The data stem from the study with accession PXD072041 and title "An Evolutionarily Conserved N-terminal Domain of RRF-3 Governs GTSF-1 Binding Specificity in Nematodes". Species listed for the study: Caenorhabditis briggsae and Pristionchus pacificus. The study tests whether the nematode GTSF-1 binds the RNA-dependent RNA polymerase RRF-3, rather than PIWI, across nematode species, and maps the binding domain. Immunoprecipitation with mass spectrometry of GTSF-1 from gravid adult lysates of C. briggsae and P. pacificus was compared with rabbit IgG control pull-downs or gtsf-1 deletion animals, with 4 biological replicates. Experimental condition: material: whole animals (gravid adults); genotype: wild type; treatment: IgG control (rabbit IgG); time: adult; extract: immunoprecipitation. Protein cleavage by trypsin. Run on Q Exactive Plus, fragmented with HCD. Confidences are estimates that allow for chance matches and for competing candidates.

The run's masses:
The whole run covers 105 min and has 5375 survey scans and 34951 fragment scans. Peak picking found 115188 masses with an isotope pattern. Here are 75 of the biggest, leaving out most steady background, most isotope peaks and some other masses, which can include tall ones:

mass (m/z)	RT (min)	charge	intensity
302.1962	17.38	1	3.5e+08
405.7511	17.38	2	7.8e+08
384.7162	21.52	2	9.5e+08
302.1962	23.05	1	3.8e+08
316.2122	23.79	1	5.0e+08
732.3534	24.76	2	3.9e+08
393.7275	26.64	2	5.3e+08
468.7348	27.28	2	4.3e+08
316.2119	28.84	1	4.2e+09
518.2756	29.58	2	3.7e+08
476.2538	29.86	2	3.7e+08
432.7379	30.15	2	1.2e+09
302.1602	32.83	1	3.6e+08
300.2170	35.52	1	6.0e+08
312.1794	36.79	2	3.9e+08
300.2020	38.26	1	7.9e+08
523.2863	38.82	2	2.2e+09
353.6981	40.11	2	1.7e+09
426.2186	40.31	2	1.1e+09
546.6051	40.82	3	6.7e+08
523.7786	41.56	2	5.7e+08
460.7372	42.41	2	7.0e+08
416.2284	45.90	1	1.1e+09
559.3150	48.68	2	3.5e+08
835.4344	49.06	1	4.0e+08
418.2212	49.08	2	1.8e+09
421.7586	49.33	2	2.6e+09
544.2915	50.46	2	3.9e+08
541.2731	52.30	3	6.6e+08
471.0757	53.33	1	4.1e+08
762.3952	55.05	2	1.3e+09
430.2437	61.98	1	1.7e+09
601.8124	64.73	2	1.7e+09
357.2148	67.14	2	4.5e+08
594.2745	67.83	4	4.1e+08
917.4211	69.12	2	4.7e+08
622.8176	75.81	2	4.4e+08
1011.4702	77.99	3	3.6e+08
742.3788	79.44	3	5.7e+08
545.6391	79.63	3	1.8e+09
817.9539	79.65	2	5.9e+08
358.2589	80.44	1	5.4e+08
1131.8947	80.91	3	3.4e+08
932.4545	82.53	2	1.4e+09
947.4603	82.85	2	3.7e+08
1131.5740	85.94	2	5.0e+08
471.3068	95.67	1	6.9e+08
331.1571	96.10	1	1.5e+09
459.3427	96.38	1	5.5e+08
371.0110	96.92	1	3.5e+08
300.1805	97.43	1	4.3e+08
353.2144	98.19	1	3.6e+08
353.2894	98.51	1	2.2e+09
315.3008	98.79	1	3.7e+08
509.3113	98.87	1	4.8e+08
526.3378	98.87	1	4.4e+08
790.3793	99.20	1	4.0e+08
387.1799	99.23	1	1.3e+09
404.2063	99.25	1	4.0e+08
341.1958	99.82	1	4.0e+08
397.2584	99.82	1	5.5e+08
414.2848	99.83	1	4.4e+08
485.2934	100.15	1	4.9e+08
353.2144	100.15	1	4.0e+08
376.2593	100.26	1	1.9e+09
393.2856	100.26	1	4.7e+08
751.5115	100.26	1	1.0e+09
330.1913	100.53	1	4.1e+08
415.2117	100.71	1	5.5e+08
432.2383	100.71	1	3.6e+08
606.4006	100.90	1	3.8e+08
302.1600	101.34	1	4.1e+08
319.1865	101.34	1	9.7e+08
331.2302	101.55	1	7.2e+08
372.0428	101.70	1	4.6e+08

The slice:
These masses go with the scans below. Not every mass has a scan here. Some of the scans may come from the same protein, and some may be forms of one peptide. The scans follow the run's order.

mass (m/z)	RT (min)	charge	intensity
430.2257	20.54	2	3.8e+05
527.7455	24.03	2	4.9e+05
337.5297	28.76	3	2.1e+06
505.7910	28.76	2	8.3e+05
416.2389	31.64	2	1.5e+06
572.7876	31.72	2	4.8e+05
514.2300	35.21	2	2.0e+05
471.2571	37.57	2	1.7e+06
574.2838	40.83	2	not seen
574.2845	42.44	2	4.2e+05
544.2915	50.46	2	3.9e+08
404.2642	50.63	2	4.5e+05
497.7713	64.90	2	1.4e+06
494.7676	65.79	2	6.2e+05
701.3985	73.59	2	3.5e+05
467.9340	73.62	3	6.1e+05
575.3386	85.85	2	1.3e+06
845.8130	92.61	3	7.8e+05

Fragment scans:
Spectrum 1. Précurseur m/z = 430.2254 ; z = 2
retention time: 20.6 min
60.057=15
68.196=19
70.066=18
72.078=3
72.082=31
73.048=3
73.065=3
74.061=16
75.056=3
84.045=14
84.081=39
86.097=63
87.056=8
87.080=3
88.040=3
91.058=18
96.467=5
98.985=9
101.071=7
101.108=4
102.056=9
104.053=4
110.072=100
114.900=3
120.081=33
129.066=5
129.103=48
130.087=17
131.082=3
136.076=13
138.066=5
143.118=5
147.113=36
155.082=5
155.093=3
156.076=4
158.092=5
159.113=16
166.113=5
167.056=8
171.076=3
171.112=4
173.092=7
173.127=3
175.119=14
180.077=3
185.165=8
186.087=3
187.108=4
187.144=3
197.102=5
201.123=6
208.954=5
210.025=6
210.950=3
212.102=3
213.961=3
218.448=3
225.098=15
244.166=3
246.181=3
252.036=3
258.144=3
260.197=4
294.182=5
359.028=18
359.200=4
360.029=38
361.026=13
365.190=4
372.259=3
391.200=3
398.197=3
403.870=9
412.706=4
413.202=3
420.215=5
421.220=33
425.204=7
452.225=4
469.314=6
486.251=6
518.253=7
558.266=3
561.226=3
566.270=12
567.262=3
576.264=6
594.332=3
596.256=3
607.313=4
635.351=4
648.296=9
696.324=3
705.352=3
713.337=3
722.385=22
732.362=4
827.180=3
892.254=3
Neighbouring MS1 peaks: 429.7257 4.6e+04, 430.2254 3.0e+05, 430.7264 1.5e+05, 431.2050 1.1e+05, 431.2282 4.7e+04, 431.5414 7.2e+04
Call: HSLNNFK [high]
Protein: RRM domain-containing protein (WBGene00304533, A0A8R1V2J6, Pristionchus pacificus)
Identified fragments: {"110.072": "imm H", "86.097": "imm L/I", "129.103": "y1-H2O", "84.081": "imm K-NH3", "147.113": "y1", "421.220": "prec-H2O 2+", "120.081": "imm F", "722.385": "y6", "130.087": "y1-NH3", "225.098": "b2", "566.270": "b5", "87.056": "imm N", "294.182": "y2", "197.102": "a2", "101.108": "imm K", "452.225": "b4", "635.351": "y5", "705.352": "y6-NH3", "391.200": "y3-NH3", "713.337": "b6"}

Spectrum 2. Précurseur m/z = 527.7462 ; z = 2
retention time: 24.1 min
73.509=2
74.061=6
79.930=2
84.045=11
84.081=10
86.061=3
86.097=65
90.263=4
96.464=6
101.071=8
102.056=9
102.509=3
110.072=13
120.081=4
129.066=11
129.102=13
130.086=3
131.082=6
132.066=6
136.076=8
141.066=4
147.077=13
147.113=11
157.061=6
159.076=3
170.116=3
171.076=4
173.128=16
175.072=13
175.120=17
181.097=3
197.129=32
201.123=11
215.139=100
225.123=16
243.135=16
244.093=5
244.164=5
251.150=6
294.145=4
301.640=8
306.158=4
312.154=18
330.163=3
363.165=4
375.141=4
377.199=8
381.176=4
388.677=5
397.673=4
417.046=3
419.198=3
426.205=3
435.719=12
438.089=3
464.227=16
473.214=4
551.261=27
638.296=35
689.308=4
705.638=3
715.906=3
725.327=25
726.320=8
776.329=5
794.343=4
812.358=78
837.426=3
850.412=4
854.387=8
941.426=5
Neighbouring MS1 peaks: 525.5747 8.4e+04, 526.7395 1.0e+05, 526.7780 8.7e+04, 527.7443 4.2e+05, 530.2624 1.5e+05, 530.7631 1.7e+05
Call: EISSSSSAMR [very high]
Protein: RRM domain-containing protein (WBGene00304533, A0A8R1V2J6, Pristionchus pacificus)
Identified fragments: {"215.139": "a2", "812.358": "y8", "86.097": "imm L/I", "638.296": "y6", "551.261": "y5", "725.327": "y7", "312.154": "b3-H2O", "175.120": "y1", "243.135": "b2", "464.227": "y4", "173.128": "internal-IS-CO", "225.123": "b2-H2O", "175.072": "internal-SS", "147.077": "internal-SS-CO", "201.123": "internal-IS", "84.045": "imm E-H2O", "102.056": "a1", "377.199": "y3", "157.061": "internal-SS-H2O", "131.082": "internal-SA-CO", "363.165": "y7 2+", "141.066": "internal-SA-H2O", "306.158": "y2", "794.343": "y8-H2O", "397.673": "y8-H2O 2+", "159.076": "internal-SA", "330.163": "b3"}

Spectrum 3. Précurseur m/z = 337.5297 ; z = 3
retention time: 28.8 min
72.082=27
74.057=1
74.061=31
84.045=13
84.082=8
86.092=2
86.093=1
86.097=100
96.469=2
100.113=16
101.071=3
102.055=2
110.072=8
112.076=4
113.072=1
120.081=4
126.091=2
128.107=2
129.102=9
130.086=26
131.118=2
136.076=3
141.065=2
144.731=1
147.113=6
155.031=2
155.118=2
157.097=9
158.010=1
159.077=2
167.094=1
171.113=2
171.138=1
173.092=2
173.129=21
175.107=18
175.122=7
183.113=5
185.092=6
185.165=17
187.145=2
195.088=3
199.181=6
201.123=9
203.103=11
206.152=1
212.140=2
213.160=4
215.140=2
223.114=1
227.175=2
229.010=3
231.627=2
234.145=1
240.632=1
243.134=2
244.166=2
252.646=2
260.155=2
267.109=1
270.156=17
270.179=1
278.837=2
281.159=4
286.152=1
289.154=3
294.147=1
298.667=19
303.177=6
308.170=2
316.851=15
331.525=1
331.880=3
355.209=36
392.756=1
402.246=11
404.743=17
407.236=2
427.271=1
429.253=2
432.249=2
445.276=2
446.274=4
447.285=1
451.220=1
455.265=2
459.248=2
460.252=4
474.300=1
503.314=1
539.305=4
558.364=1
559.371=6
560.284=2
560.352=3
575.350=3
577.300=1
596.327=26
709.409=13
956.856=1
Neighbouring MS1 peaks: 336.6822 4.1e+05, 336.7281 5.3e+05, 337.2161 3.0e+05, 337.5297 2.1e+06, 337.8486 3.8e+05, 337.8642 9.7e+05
Call: TTVLGHVQR [very high]
Protein: ATP-dependent 6-phosphofructokinase (WBGene00108378, A0A2A6D165, Pristionchus pacificus)
Identified fragments: {"86.097": "imm L/I", "355.209": "y6 2+", "74.061": "a1", "72.082": "imm V", "596.327": "y5", "173.129": "internal-TV-CO", "298.667": "y5 2+", "175.107": "a2", "185.165": "internal-VL-CO", "404.743": "y7 2+", "270.156": "y4 2+", "84.045": "imm Q-NH3", "709.409": "y6", "402.246": "y3", "203.103": "b2", "201.123": "internal-TV", "110.072": "imm H", "185.092": "b2-H2O", "303.177": "y2", "183.113": "internal-TV-H2O", "539.305": "y4", "213.160": "internal-VL", "195.088": "internal-GH", "101.071": "imm Q", "171.113": "internal-LG", "455.265": "y8 2+", "308.170": "internal-LGH", "286.152": "y2-NH3", "167.094": "internal-GH-CO", "331.525": "prec-H2O 3+", "270.179": "internal-VLG"}

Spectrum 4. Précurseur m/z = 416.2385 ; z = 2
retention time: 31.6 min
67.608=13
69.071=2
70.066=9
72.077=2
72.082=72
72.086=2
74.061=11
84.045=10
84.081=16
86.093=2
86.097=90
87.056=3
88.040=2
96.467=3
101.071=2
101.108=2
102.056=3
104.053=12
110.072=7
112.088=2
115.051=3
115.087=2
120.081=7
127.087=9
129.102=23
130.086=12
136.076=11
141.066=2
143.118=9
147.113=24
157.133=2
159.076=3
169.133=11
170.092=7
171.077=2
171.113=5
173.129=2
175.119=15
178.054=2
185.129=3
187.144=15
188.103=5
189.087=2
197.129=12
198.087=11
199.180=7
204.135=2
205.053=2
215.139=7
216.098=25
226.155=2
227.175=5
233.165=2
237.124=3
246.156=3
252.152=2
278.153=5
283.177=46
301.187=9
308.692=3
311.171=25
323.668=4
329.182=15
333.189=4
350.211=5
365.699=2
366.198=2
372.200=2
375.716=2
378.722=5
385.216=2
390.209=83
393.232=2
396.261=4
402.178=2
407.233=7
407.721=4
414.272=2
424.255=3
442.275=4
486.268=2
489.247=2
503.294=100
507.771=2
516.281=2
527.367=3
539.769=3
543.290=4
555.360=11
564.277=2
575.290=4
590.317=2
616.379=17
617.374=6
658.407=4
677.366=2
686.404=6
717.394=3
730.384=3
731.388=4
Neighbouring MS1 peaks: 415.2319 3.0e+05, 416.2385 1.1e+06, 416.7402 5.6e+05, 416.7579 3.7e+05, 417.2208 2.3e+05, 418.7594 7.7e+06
Call: GGTIIGSAR [very high]
Protein: ATP-dependent 6-phosphofructokinase (WBGene00108378, A0A2A6D165, Pristionchus pacificus)
Identified fragments: {"503.294": "y5", "86.097": "imm L/I", "390.209": "y4", "311.171": "b4-H2O", "216.098": "b3", "616.379": "y6", "175.119": "y1", "329.182": "b4", "187.144": "internal-TI-CO", "197.129": "internal-TI-H2O", "198.087": "b3-H2O", "74.061": "imm T", "301.187": "a4", "143.118": "internal-IG-CO", "407.233": "prec-H2O 2+", "199.180": "internal-II-CO", "215.139": "internal-TI", "378.722": "y8-H2O 2+", "188.103": "a3", "350.211": "y7-H2O 2+", "227.175": "internal-II", "171.113": "internal-IG", "333.189": "y3", "407.721": "prec-NH3 2+", "424.255": "b5-H2O", "87.056": "a2", "246.156": "y2", "308.692": "y6 2+", "159.076": "internal-GT", "115.051": "b2", "112.088": "imm R-NH3", "252.152": "y5 2+", "372.200": "y4-H2O", "486.268": "y5-NH3", "141.066": "internal-GT-H2O"}

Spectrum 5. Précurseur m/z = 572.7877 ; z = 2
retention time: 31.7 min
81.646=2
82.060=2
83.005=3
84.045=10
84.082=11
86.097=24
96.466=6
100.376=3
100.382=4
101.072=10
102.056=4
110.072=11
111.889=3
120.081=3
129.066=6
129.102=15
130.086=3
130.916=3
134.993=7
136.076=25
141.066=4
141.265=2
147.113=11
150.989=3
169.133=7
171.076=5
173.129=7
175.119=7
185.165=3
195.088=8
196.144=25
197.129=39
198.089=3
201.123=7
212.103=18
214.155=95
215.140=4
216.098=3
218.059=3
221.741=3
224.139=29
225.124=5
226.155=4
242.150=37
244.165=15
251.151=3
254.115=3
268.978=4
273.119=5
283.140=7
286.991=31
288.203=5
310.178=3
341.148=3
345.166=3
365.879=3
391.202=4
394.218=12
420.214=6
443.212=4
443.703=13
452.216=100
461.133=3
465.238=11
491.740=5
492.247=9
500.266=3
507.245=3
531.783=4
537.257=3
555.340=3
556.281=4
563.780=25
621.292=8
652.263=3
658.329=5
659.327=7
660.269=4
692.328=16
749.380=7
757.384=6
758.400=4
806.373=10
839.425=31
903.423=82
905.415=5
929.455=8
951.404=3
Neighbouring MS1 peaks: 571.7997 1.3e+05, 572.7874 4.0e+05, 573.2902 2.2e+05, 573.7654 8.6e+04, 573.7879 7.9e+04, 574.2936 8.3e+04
Call: QLPNAETM(ox)PK [very high]
Protein: ATP-dependent 6-phosphofructokinase (WBGene00108378, A0A2A6D165, Pristionchus pacificus)
Identified fragments: {"452.216": "y8 2+", "214.155": "a2", "903.423": "y8", "242.150": "b2", "839.425": "y8-CH4SO", "224.139": "b2-H2O", "563.780": "prec-H2O 2+", "86.097": "imm L/I", "212.103": "internal-PN", "692.328": "y6", "244.165": "y2", "129.102": "y1-H2O", "443.703": "y8-NH3 2+", "147.113": "y1", "84.082": "imm K-NH3", "101.072": "a1", "84.045": "imm E-H2O", "806.373": "y7", "492.247": "y4", "621.292": "y5", "283.140": "internal-PNA", "420.214": "y8-CH4SO 2+", "225.124": "b2-NH3", "391.202": "y3", "443.212": "y8-H2O 2+", "102.056": "imm E", "226.155": "y2-H2O", "660.269": "internal-PNAETM(ox)", "130.086": "y1-NH3"}

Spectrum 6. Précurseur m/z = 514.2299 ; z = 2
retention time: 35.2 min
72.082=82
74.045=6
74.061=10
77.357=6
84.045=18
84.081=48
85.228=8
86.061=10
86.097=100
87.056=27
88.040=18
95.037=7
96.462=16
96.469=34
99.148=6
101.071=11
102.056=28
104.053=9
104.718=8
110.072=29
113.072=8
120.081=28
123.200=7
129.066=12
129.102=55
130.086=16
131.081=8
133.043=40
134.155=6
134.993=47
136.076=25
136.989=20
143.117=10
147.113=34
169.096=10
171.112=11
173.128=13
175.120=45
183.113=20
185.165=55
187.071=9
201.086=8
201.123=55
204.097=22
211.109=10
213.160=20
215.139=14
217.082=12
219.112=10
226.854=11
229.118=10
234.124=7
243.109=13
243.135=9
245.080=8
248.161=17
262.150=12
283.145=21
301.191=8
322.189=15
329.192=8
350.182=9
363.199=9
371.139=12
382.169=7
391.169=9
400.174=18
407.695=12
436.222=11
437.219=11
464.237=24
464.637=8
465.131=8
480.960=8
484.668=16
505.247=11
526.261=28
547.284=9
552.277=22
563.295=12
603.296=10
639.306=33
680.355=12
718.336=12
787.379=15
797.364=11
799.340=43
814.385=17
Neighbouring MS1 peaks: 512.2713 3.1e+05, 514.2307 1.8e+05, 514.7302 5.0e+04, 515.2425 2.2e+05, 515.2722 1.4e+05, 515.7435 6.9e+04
Call: EVC(cam)STEFR [moderate]
Protein: ShK domain-containing protein (WBGene00093528, A0A2A6CUQ0, Pristionchus pacificus), if the peptide is right
Identified fragments: {"72.082": "imm V", "201.123": "a2", "175.120": "y1", "799.340": "y6", "133.043": "imm C(cam)", "639.306": "y5", "102.056": "a1", "120.081": "imm F", "552.277": "y4", "400.174": "y6 2+", "84.045": "imm E-H2O", "322.189": "y2", "371.139": "b3-H2O", "211.109": "b2-H2O", "229.118": "b2", "74.061": "imm T", "391.169": "y6-H2O 2+"}

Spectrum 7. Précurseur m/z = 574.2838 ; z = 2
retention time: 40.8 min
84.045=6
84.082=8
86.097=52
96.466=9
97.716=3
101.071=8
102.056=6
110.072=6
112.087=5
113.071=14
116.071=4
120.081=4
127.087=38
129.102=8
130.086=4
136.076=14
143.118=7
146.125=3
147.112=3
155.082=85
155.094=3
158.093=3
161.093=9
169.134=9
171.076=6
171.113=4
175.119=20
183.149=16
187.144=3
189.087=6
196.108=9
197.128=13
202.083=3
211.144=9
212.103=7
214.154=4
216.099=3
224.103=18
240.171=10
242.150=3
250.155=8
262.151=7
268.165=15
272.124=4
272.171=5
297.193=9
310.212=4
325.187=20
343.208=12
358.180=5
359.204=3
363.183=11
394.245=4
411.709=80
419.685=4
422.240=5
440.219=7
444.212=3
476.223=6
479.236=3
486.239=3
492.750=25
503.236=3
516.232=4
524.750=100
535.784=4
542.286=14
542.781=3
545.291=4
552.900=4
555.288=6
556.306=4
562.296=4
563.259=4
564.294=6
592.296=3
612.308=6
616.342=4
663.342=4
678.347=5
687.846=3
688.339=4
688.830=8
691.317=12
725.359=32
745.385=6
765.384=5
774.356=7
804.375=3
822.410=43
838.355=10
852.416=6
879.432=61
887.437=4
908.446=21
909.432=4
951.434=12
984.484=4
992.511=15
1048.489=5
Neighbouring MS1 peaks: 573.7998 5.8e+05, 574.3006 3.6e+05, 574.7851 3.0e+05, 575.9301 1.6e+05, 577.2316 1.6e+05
Call: VPLM(ox)QC(cam)VER [very high]
Protein: ATP-dependent 6-phosphofructokinase (WBGene00108378, A0A2A6D165, Pristionchus pacificus)
Identified fragments: {"524.750": "y8 2+", "86.097": "imm L/I", "492.750": "y8-CH4SO 2+", "175.119": "y1", "542.286": "prec-CH4SO 2+", "197.128": "b2", "691.317": "y5", "951.434": "y7", "838.355": "y6", "169.134": "a2", "101.071": "imm Q", "774.356": "y6-CH4SO", "102.056": "imm E", "476.223": "y7 2+", "84.045": "imm E-H2O", "112.087": "imm R-NH3", "1048.489": "y8", "358.180": "internal-PLM(ox)", "310.212": "b3", "516.232": "y8-NH3 2+", "887.437": "y7-CH4SO", "419.685": "y6 2+", "563.259": "y4", "486.239": "internal-PLM(ox)Q", "158.093": "y1-NH3"}

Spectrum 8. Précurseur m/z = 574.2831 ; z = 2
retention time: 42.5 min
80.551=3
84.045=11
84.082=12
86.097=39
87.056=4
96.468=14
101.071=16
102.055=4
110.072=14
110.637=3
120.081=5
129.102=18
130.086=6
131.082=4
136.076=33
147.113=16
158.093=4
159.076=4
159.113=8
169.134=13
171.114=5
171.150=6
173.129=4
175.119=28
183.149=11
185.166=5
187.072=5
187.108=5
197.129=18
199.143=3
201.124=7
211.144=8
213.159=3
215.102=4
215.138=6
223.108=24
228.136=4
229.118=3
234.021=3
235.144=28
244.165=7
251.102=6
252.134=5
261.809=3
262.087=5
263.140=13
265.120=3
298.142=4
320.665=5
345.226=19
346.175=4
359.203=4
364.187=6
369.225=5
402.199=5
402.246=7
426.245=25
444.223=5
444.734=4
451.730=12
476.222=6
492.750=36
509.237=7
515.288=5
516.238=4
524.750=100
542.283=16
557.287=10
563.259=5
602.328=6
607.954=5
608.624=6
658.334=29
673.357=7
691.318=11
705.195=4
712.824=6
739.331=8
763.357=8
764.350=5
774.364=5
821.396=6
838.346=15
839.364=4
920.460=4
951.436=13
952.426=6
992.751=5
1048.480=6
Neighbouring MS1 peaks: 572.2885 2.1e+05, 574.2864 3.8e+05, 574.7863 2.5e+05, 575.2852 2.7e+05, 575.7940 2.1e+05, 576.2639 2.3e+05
The same precursor as scan 7, but 2 min later. Shared peaks include scan 7's y1, y4, y5, y6, y7, y7 2+, y8 and y8 2+.
Call: VPLM(ox)QC(cam)VER [very high]
Protein: ATP-dependent 6-phosphofructokinase (WBGene00108378, A0A2A6D165, Pristionchus pacificus)
Identified fragments: {"524.750": "y8 2+", "86.097": "imm L/I", "492.750": "y8-CH4SO 2+", "175.119": "y1", "197.129": "b2", "542.283": "prec-CH4SO 2+", "101.071": "imm Q", "838.346": "y6", "169.134": "a2", "951.436": "y7", "84.045": "imm E-H2O", "691.318": "y5", "476.222": "y7 2+", "1048.480": "y8", "563.259": "y4", "444.223": "y7-CH4SO 2+", "102.055": "imm E", "516.238": "y8-NH3 2+", "158.093": "y1-NH3"}

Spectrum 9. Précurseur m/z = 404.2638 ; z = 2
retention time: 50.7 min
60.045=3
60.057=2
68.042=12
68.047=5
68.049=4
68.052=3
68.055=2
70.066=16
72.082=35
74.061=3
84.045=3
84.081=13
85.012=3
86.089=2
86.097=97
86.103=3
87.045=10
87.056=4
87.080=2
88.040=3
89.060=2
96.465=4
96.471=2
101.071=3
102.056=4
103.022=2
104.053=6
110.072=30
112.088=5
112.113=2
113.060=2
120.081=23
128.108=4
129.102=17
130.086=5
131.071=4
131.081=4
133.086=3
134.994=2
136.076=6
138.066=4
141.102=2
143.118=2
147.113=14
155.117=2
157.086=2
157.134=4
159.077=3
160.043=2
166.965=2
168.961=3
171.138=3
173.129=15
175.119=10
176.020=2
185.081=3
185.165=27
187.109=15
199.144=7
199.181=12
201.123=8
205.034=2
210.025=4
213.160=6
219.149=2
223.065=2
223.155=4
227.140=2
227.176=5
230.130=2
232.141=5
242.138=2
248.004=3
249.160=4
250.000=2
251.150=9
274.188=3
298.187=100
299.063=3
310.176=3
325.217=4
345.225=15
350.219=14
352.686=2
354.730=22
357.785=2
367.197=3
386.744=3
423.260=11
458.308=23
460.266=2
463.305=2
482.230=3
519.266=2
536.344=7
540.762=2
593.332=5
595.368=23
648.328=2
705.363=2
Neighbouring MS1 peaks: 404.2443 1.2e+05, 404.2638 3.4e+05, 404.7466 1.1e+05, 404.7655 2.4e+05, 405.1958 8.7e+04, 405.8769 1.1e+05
Call: VLHLLGR [high]
Identified fragments: {"298.187": "y5 2+", "86.097": "imm L/I", "72.082": "imm V", "110.072": "imm H", "185.165": "a2", "595.368": "y5", "458.308": "y4", "354.730": "y6 2+", "345.225": "y3", "350.219": "b3", "199.181": "internal-LL-CO", "175.119": "y1", "251.150": "internal-LH", "213.160": "b2", "227.176": "internal-LL", "112.088": "imm R-NH3", "232.141": "y2", "223.155": "internal-LH-CO", "463.305": "b4"}

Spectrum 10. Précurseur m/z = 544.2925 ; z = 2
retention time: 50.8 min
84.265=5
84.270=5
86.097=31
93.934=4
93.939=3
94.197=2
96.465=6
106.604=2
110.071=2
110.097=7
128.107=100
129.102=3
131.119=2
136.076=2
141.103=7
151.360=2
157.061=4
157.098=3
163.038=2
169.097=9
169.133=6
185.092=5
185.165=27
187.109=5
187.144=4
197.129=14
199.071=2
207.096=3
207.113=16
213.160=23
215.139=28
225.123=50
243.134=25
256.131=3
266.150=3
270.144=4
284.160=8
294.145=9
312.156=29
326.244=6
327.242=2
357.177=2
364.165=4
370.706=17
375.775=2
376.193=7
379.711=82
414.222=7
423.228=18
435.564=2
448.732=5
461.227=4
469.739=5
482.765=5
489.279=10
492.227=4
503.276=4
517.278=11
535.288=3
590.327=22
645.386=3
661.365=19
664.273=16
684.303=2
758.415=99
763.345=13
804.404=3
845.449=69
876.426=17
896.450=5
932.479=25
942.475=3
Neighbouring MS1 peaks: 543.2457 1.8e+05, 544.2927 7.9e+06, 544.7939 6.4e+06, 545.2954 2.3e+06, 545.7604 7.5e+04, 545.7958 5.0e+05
Call: none found

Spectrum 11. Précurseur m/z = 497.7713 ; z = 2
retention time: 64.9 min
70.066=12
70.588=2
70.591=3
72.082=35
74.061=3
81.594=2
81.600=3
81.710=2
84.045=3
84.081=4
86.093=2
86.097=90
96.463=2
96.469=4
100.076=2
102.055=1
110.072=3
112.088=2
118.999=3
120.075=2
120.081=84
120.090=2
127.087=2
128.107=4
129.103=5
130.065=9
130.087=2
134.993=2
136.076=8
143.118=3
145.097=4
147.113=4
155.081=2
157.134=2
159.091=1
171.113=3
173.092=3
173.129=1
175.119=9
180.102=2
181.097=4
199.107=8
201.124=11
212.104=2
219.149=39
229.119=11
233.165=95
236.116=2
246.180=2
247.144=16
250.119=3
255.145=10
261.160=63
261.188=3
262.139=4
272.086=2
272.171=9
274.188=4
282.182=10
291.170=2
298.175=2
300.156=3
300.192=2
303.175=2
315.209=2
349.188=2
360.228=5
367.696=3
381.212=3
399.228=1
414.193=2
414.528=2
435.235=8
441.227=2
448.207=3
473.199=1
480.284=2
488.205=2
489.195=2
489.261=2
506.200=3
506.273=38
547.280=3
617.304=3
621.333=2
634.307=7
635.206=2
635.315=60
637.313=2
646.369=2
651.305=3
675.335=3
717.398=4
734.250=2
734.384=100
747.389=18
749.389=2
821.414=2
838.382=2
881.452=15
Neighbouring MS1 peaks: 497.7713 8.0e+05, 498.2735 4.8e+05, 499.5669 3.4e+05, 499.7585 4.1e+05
Call: LFVEAYPR [very high]
Protein: Uncharacterized protein (WBGene00097752, A0A454XT31, Pristionchus pacificus)
Identified fragments: {"734.384": "y6", "233.165": "a2", "86.097": "imm L/I", "120.081": "imm F", "261.160": "b2", "635.315": "y5", "219.149": "internal-FV-CO", "506.273": "y4", "72.082": "imm V", "247.144": "internal-FV", "881.452": "y7", "70.066": "imm P", "201.124": "internal-VE-CO", "229.119": "internal-VE", "255.145": "y2-NH3", "175.119": "y1", "272.171": "y2", "435.235": "y3", "136.076": "imm Y", "360.228": "b3", "367.696": "y6 2+", "300.156": "internal-VEA", "84.045": "imm E-H2O", "617.304": "y5-H2O", "112.088": "imm R-NH3", "441.227": "y7 2+", "102.055": "imm E"}

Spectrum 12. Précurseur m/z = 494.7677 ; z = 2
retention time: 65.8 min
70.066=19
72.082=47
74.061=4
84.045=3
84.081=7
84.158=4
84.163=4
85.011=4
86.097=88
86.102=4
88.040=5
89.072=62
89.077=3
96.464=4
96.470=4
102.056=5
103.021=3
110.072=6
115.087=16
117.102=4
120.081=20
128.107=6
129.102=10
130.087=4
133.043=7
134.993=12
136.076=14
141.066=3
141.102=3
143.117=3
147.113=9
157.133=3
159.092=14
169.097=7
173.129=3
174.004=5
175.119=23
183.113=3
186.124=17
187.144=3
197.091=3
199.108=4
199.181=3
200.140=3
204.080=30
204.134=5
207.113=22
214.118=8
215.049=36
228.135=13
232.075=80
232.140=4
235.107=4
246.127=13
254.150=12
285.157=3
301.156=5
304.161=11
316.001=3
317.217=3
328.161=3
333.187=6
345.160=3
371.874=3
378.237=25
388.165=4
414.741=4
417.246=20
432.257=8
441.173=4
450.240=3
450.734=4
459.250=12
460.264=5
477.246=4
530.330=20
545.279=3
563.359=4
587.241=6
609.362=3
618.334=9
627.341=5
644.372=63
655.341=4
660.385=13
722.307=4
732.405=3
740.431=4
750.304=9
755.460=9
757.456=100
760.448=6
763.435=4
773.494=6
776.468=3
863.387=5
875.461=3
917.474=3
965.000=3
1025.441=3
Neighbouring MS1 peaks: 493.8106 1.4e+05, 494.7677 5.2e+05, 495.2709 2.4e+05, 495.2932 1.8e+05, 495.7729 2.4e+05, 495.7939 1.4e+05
Call: AC(cam)LNLLER [very high]
Protein: ATP-dependent 6-phosphofructokinase (WBGene00108378, A0A2A6D165, Pristionchus pacificus)
Identified fragments: {"757.456": "y6", "86.097": "imm L/I", "232.075": "b2", "644.372": "y5", "204.080": "a2", "175.119": "y1", "417.246": "y3", "530.330": "y4", "228.135": "internal-LN", "459.250": "y7 2+", "304.161": "y2", "133.043": "imm C(cam)", "627.341": "y5-NH3", "102.056": "imm E", "740.431": "y6-NH3", "388.165": "internal-C(cam)LN", "450.734": "y7-NH3 2+", "345.160": "b3", "450.240": "y7-H2O 2+", "200.140": "internal-LN-CO", "84.045": "imm E-H2O"}
Likely co-fragmented peptide: VNNVFVIGK (2+), giving y1 147.113, y2 204.134, b2 214.118, y3 317.217, b3 328.161, y5 563.359, y7 776.468

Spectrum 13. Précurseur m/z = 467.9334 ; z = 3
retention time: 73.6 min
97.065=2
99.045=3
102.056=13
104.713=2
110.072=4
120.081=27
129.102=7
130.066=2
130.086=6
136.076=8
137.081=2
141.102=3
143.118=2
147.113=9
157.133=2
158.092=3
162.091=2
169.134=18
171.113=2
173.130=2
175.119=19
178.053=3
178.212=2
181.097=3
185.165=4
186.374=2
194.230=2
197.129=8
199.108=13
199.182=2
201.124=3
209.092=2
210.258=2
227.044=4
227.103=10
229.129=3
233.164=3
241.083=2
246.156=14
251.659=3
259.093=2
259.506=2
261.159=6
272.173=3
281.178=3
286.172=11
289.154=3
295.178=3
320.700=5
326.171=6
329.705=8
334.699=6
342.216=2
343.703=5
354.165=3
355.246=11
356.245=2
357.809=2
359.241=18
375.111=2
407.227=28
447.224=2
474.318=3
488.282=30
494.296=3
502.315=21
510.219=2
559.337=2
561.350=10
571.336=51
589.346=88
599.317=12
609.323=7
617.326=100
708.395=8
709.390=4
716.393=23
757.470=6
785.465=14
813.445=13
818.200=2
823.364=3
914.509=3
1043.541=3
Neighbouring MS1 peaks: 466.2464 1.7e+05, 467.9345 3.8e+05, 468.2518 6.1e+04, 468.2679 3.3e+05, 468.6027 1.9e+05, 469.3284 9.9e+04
Call: RVVFSPVEELAR [very high]
Protein: ATP-dependent 6-phosphofructokinase (WBGene00108378, A0A2A6D165, Pristionchus pacificus)
Identified fragments: {"617.326": "y5", "589.346": "b5", "571.336": "b5-H2O", "488.282": "y4", "407.227": "y7 2+", "120.081": "b2-NH3 2+", "716.393": "y6", "502.315": "b4", "175.119": "y1", "359.241": "y3", "169.134": "internal-PV-CO", "246.156": "y2", "785.465": "b7", "102.056": "imm E", "813.445": "y7", "599.317": "y5-H2O", "355.246": "b3", "286.172": "b5-H2O 2+", "561.350": "a5", "197.129": "internal-PV", "334.699": "b6-H2O 2+", "757.470": "a7", "326.171": "internal-PVE", "343.703": "b6 2+", "229.129": "y2-NH3", "914.509": "b8", "251.659": "b4 2+", "158.092": "y1-NH3", "474.318": "a4", "295.178": "b5 2+", "342.216": "y3-NH3", "241.083": "internal-EE-H2O", "259.093": "internal-EE"}

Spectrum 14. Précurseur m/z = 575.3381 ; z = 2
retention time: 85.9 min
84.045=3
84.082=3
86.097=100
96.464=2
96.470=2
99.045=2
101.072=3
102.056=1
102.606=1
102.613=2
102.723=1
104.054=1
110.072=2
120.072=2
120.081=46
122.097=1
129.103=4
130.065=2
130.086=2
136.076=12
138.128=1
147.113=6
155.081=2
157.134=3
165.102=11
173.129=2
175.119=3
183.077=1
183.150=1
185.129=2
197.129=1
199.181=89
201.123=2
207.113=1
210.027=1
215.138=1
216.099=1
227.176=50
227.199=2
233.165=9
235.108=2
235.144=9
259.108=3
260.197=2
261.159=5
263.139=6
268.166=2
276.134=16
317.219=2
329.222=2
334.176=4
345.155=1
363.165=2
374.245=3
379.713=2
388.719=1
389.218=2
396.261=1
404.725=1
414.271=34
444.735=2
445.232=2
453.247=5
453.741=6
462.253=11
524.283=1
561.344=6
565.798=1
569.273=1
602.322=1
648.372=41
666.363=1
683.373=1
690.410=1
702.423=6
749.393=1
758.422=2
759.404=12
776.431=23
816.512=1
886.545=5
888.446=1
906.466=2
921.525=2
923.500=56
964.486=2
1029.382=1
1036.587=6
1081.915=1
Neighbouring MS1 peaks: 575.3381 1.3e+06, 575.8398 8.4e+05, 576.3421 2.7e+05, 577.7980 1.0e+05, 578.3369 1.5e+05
Call: LLFQSFPGLK [very high]
Protein: RRM domain-containing protein (WBGene00304533, A0A8R1V2J6, Pristionchus pacificus)
Identified fragments: {"86.097": "imm L/I", "199.181": "a2", "923.500": "y8", "227.176": "b2", "120.081": "imm F", "648.372": "y6", "414.271": "y4", "776.431": "y7", "276.134": "internal-FQ", "759.404": "y7-NH3", "462.253": "y8 2+", "233.165": "internal-LF-CO", "1036.587": "y9", "453.741": "y8-NH3 2+", "561.344": "y5", "147.113": "y1", "261.159": "internal-LF", "453.247": "y8-H2O 2+", "129.103": "y1-H2O", "101.072": "imm Q", "374.245": "b3", "84.045": "imm Q-NH3", "84.082": "imm K-NH3", "268.166": "internal-PGL", "130.086": "y1-NH3", "758.422": "y7-H2O", "389.218": "internal-LFQ", "379.713": "y7-H2O 2+", "317.219": "y3", "260.197": "y2", "235.108": "internal-SF", "363.165": "internal-FQS", "155.081": "internal-PG", "906.466": "y8-NH3", "388.719": "y7 2+", "207.113": "internal-SF-CO", "345.155": "internal-FQS-H2O", "396.261": "y4-H2O", "216.099": "internal-QS"}

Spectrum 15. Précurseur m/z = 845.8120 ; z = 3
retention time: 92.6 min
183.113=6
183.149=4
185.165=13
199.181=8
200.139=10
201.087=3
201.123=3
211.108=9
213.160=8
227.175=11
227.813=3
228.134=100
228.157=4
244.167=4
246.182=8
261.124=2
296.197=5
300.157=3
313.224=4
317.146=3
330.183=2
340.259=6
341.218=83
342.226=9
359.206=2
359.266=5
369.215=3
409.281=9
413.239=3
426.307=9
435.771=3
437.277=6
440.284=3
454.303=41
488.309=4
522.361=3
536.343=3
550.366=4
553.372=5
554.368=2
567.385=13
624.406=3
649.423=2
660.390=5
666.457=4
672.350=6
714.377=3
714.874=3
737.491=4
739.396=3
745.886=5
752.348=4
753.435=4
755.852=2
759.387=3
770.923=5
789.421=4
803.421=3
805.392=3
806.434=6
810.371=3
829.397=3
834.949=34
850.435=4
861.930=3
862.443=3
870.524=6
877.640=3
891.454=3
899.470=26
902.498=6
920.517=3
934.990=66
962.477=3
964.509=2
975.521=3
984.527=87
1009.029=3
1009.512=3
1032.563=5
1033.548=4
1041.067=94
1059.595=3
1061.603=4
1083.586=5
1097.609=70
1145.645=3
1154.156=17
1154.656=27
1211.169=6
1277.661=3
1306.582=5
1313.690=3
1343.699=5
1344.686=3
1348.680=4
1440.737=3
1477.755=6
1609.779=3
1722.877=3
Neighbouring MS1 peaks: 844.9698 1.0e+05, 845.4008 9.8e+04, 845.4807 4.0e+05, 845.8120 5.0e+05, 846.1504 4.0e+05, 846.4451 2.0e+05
Call: LNIIIVAEGAIDRDGNPITAELVK isolated at M+1 [very high]
Protein: ATP-dependent 6-phosphofructokinase (WBGene00108378, A0A2A6D165, Pristionchus pacificus)
Identified fragments: {"228.134": "b2", "1041.067": "y20 2+", "984.527": "y19 2+", "341.218": "b3", "1097.609": "y21 2+", "934.990": "y18 2+", "454.303": "b4", "834.949": "y16 2+", "1154.656": "y22 2+ iso1", "899.470": "y17 2+", "1154.156": "y22 2+", "185.165": "internal-IV-CO", "567.385": "b5", "227.175": "internal-II", "200.139": "a2", "211.108": "b2-NH3", "426.307": "a4", "246.182": "y2", "213.160": "internal-IV", "199.181": "internal-II-CO", "870.524": "y8", "437.277": "b4-NH3", "340.259": "internal-III", "1211.169": "y23 2+", "806.434": "y15 2+", "660.390": "y6", "1032.563": "y20-NH3 2+", "770.923": "y14 2+", "359.266": "y3", "666.457": "b6", "488.309": "y4", "313.224": "a3", "737.491": "b7", "550.366": "b5-NH3", "413.239": "internal-IVAE", "1145.645": "y22-NH3 2+", "435.771": "y8 2+", "201.087": "internal-AE", "975.521": "y19-H2O 2+", "714.874": "y13 2+ iso1", "300.157": "internal-VAE", "714.377": "y13 2+", "649.423": "b6-NH3"}

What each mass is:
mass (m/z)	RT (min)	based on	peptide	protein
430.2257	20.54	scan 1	HSLNNFK	RRM domain-containing protein (A0A8R1V2J6)
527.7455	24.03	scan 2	EISSSSSAMR	RRM domain-containing protein (A0A8R1V2J6)
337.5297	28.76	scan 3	TTVLGHVQR	ATP-dependent 6-phosphofructokinase (A0A2A6D165)
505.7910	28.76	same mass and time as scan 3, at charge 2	TTVLGHVQR	ATP-dependent 6-phosphofructokinase (A0A2A6D165)
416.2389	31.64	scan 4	GGTIIGSAR	ATP-dependent 6-phosphofructokinase (A0A2A6D165)
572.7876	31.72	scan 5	QLPNAETM(ox)PK	ATP-dependent 6-phosphofructokinase (A0A2A6D165)
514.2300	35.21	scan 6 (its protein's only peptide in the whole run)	EVC(cam)STEFR (uncertain)	ShK domain-containing protein (A0A2A6CUQ0), if the peptide is right (rests on one peptide)
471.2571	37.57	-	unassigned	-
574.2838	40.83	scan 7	VPLM(ox)QC(cam)VER	ATP-dependent 6-phosphofructokinase (A0A2A6D165)
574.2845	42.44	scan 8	VPLM(ox)QC(cam)VER	ATP-dependent 6-phosphofructokinase (A0A2A6D165)
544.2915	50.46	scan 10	unassigned	-
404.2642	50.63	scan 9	VLHLLGR	-
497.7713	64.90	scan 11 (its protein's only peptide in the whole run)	LFVEAYPR	Uncharacterized protein (A0A454XT31) (rests on one peptide)
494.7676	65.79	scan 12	AC(cam)LNLLER	ATP-dependent 6-phosphofructokinase (A0A2A6D165)
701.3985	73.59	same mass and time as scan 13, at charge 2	RVVFSPVEELAR	ATP-dependent 6-phosphofructokinase (A0A2A6D165)
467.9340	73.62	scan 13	RVVFSPVEELAR	ATP-dependent 6-phosphofructokinase (A0A2A6D165)
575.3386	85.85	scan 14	LLFQSFPGLK	RRM domain-containing protein (A0A8R1V2J6)
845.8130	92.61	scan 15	LNIIIVAEGAIDRDGNPITAELVK isolated at M+1	ATP-dependent 6-phosphofructokinase (A0A2A6D165)

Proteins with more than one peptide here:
- Scans 1, 2 and 14: 3 peptides of RRM domain-containing protein (WBGene00304533, A0A8R1V2J6, Pristionchus pacificus). These scans cover residues 61-70, 165-174 and 201-207 of its 221 residues.
- Scans 3, 4, 5, 7, 8, 12, 13 and 15: 7 peptides of ATP-dependent 6-phosphofructokinase (WBGene00108378, A0A2A6D165, Pristionchus pacificus). These scans cover residues 164-172, 185-192, 341-364, 377-385, 430-438, 560-569 and 808-819 of its 868 residues.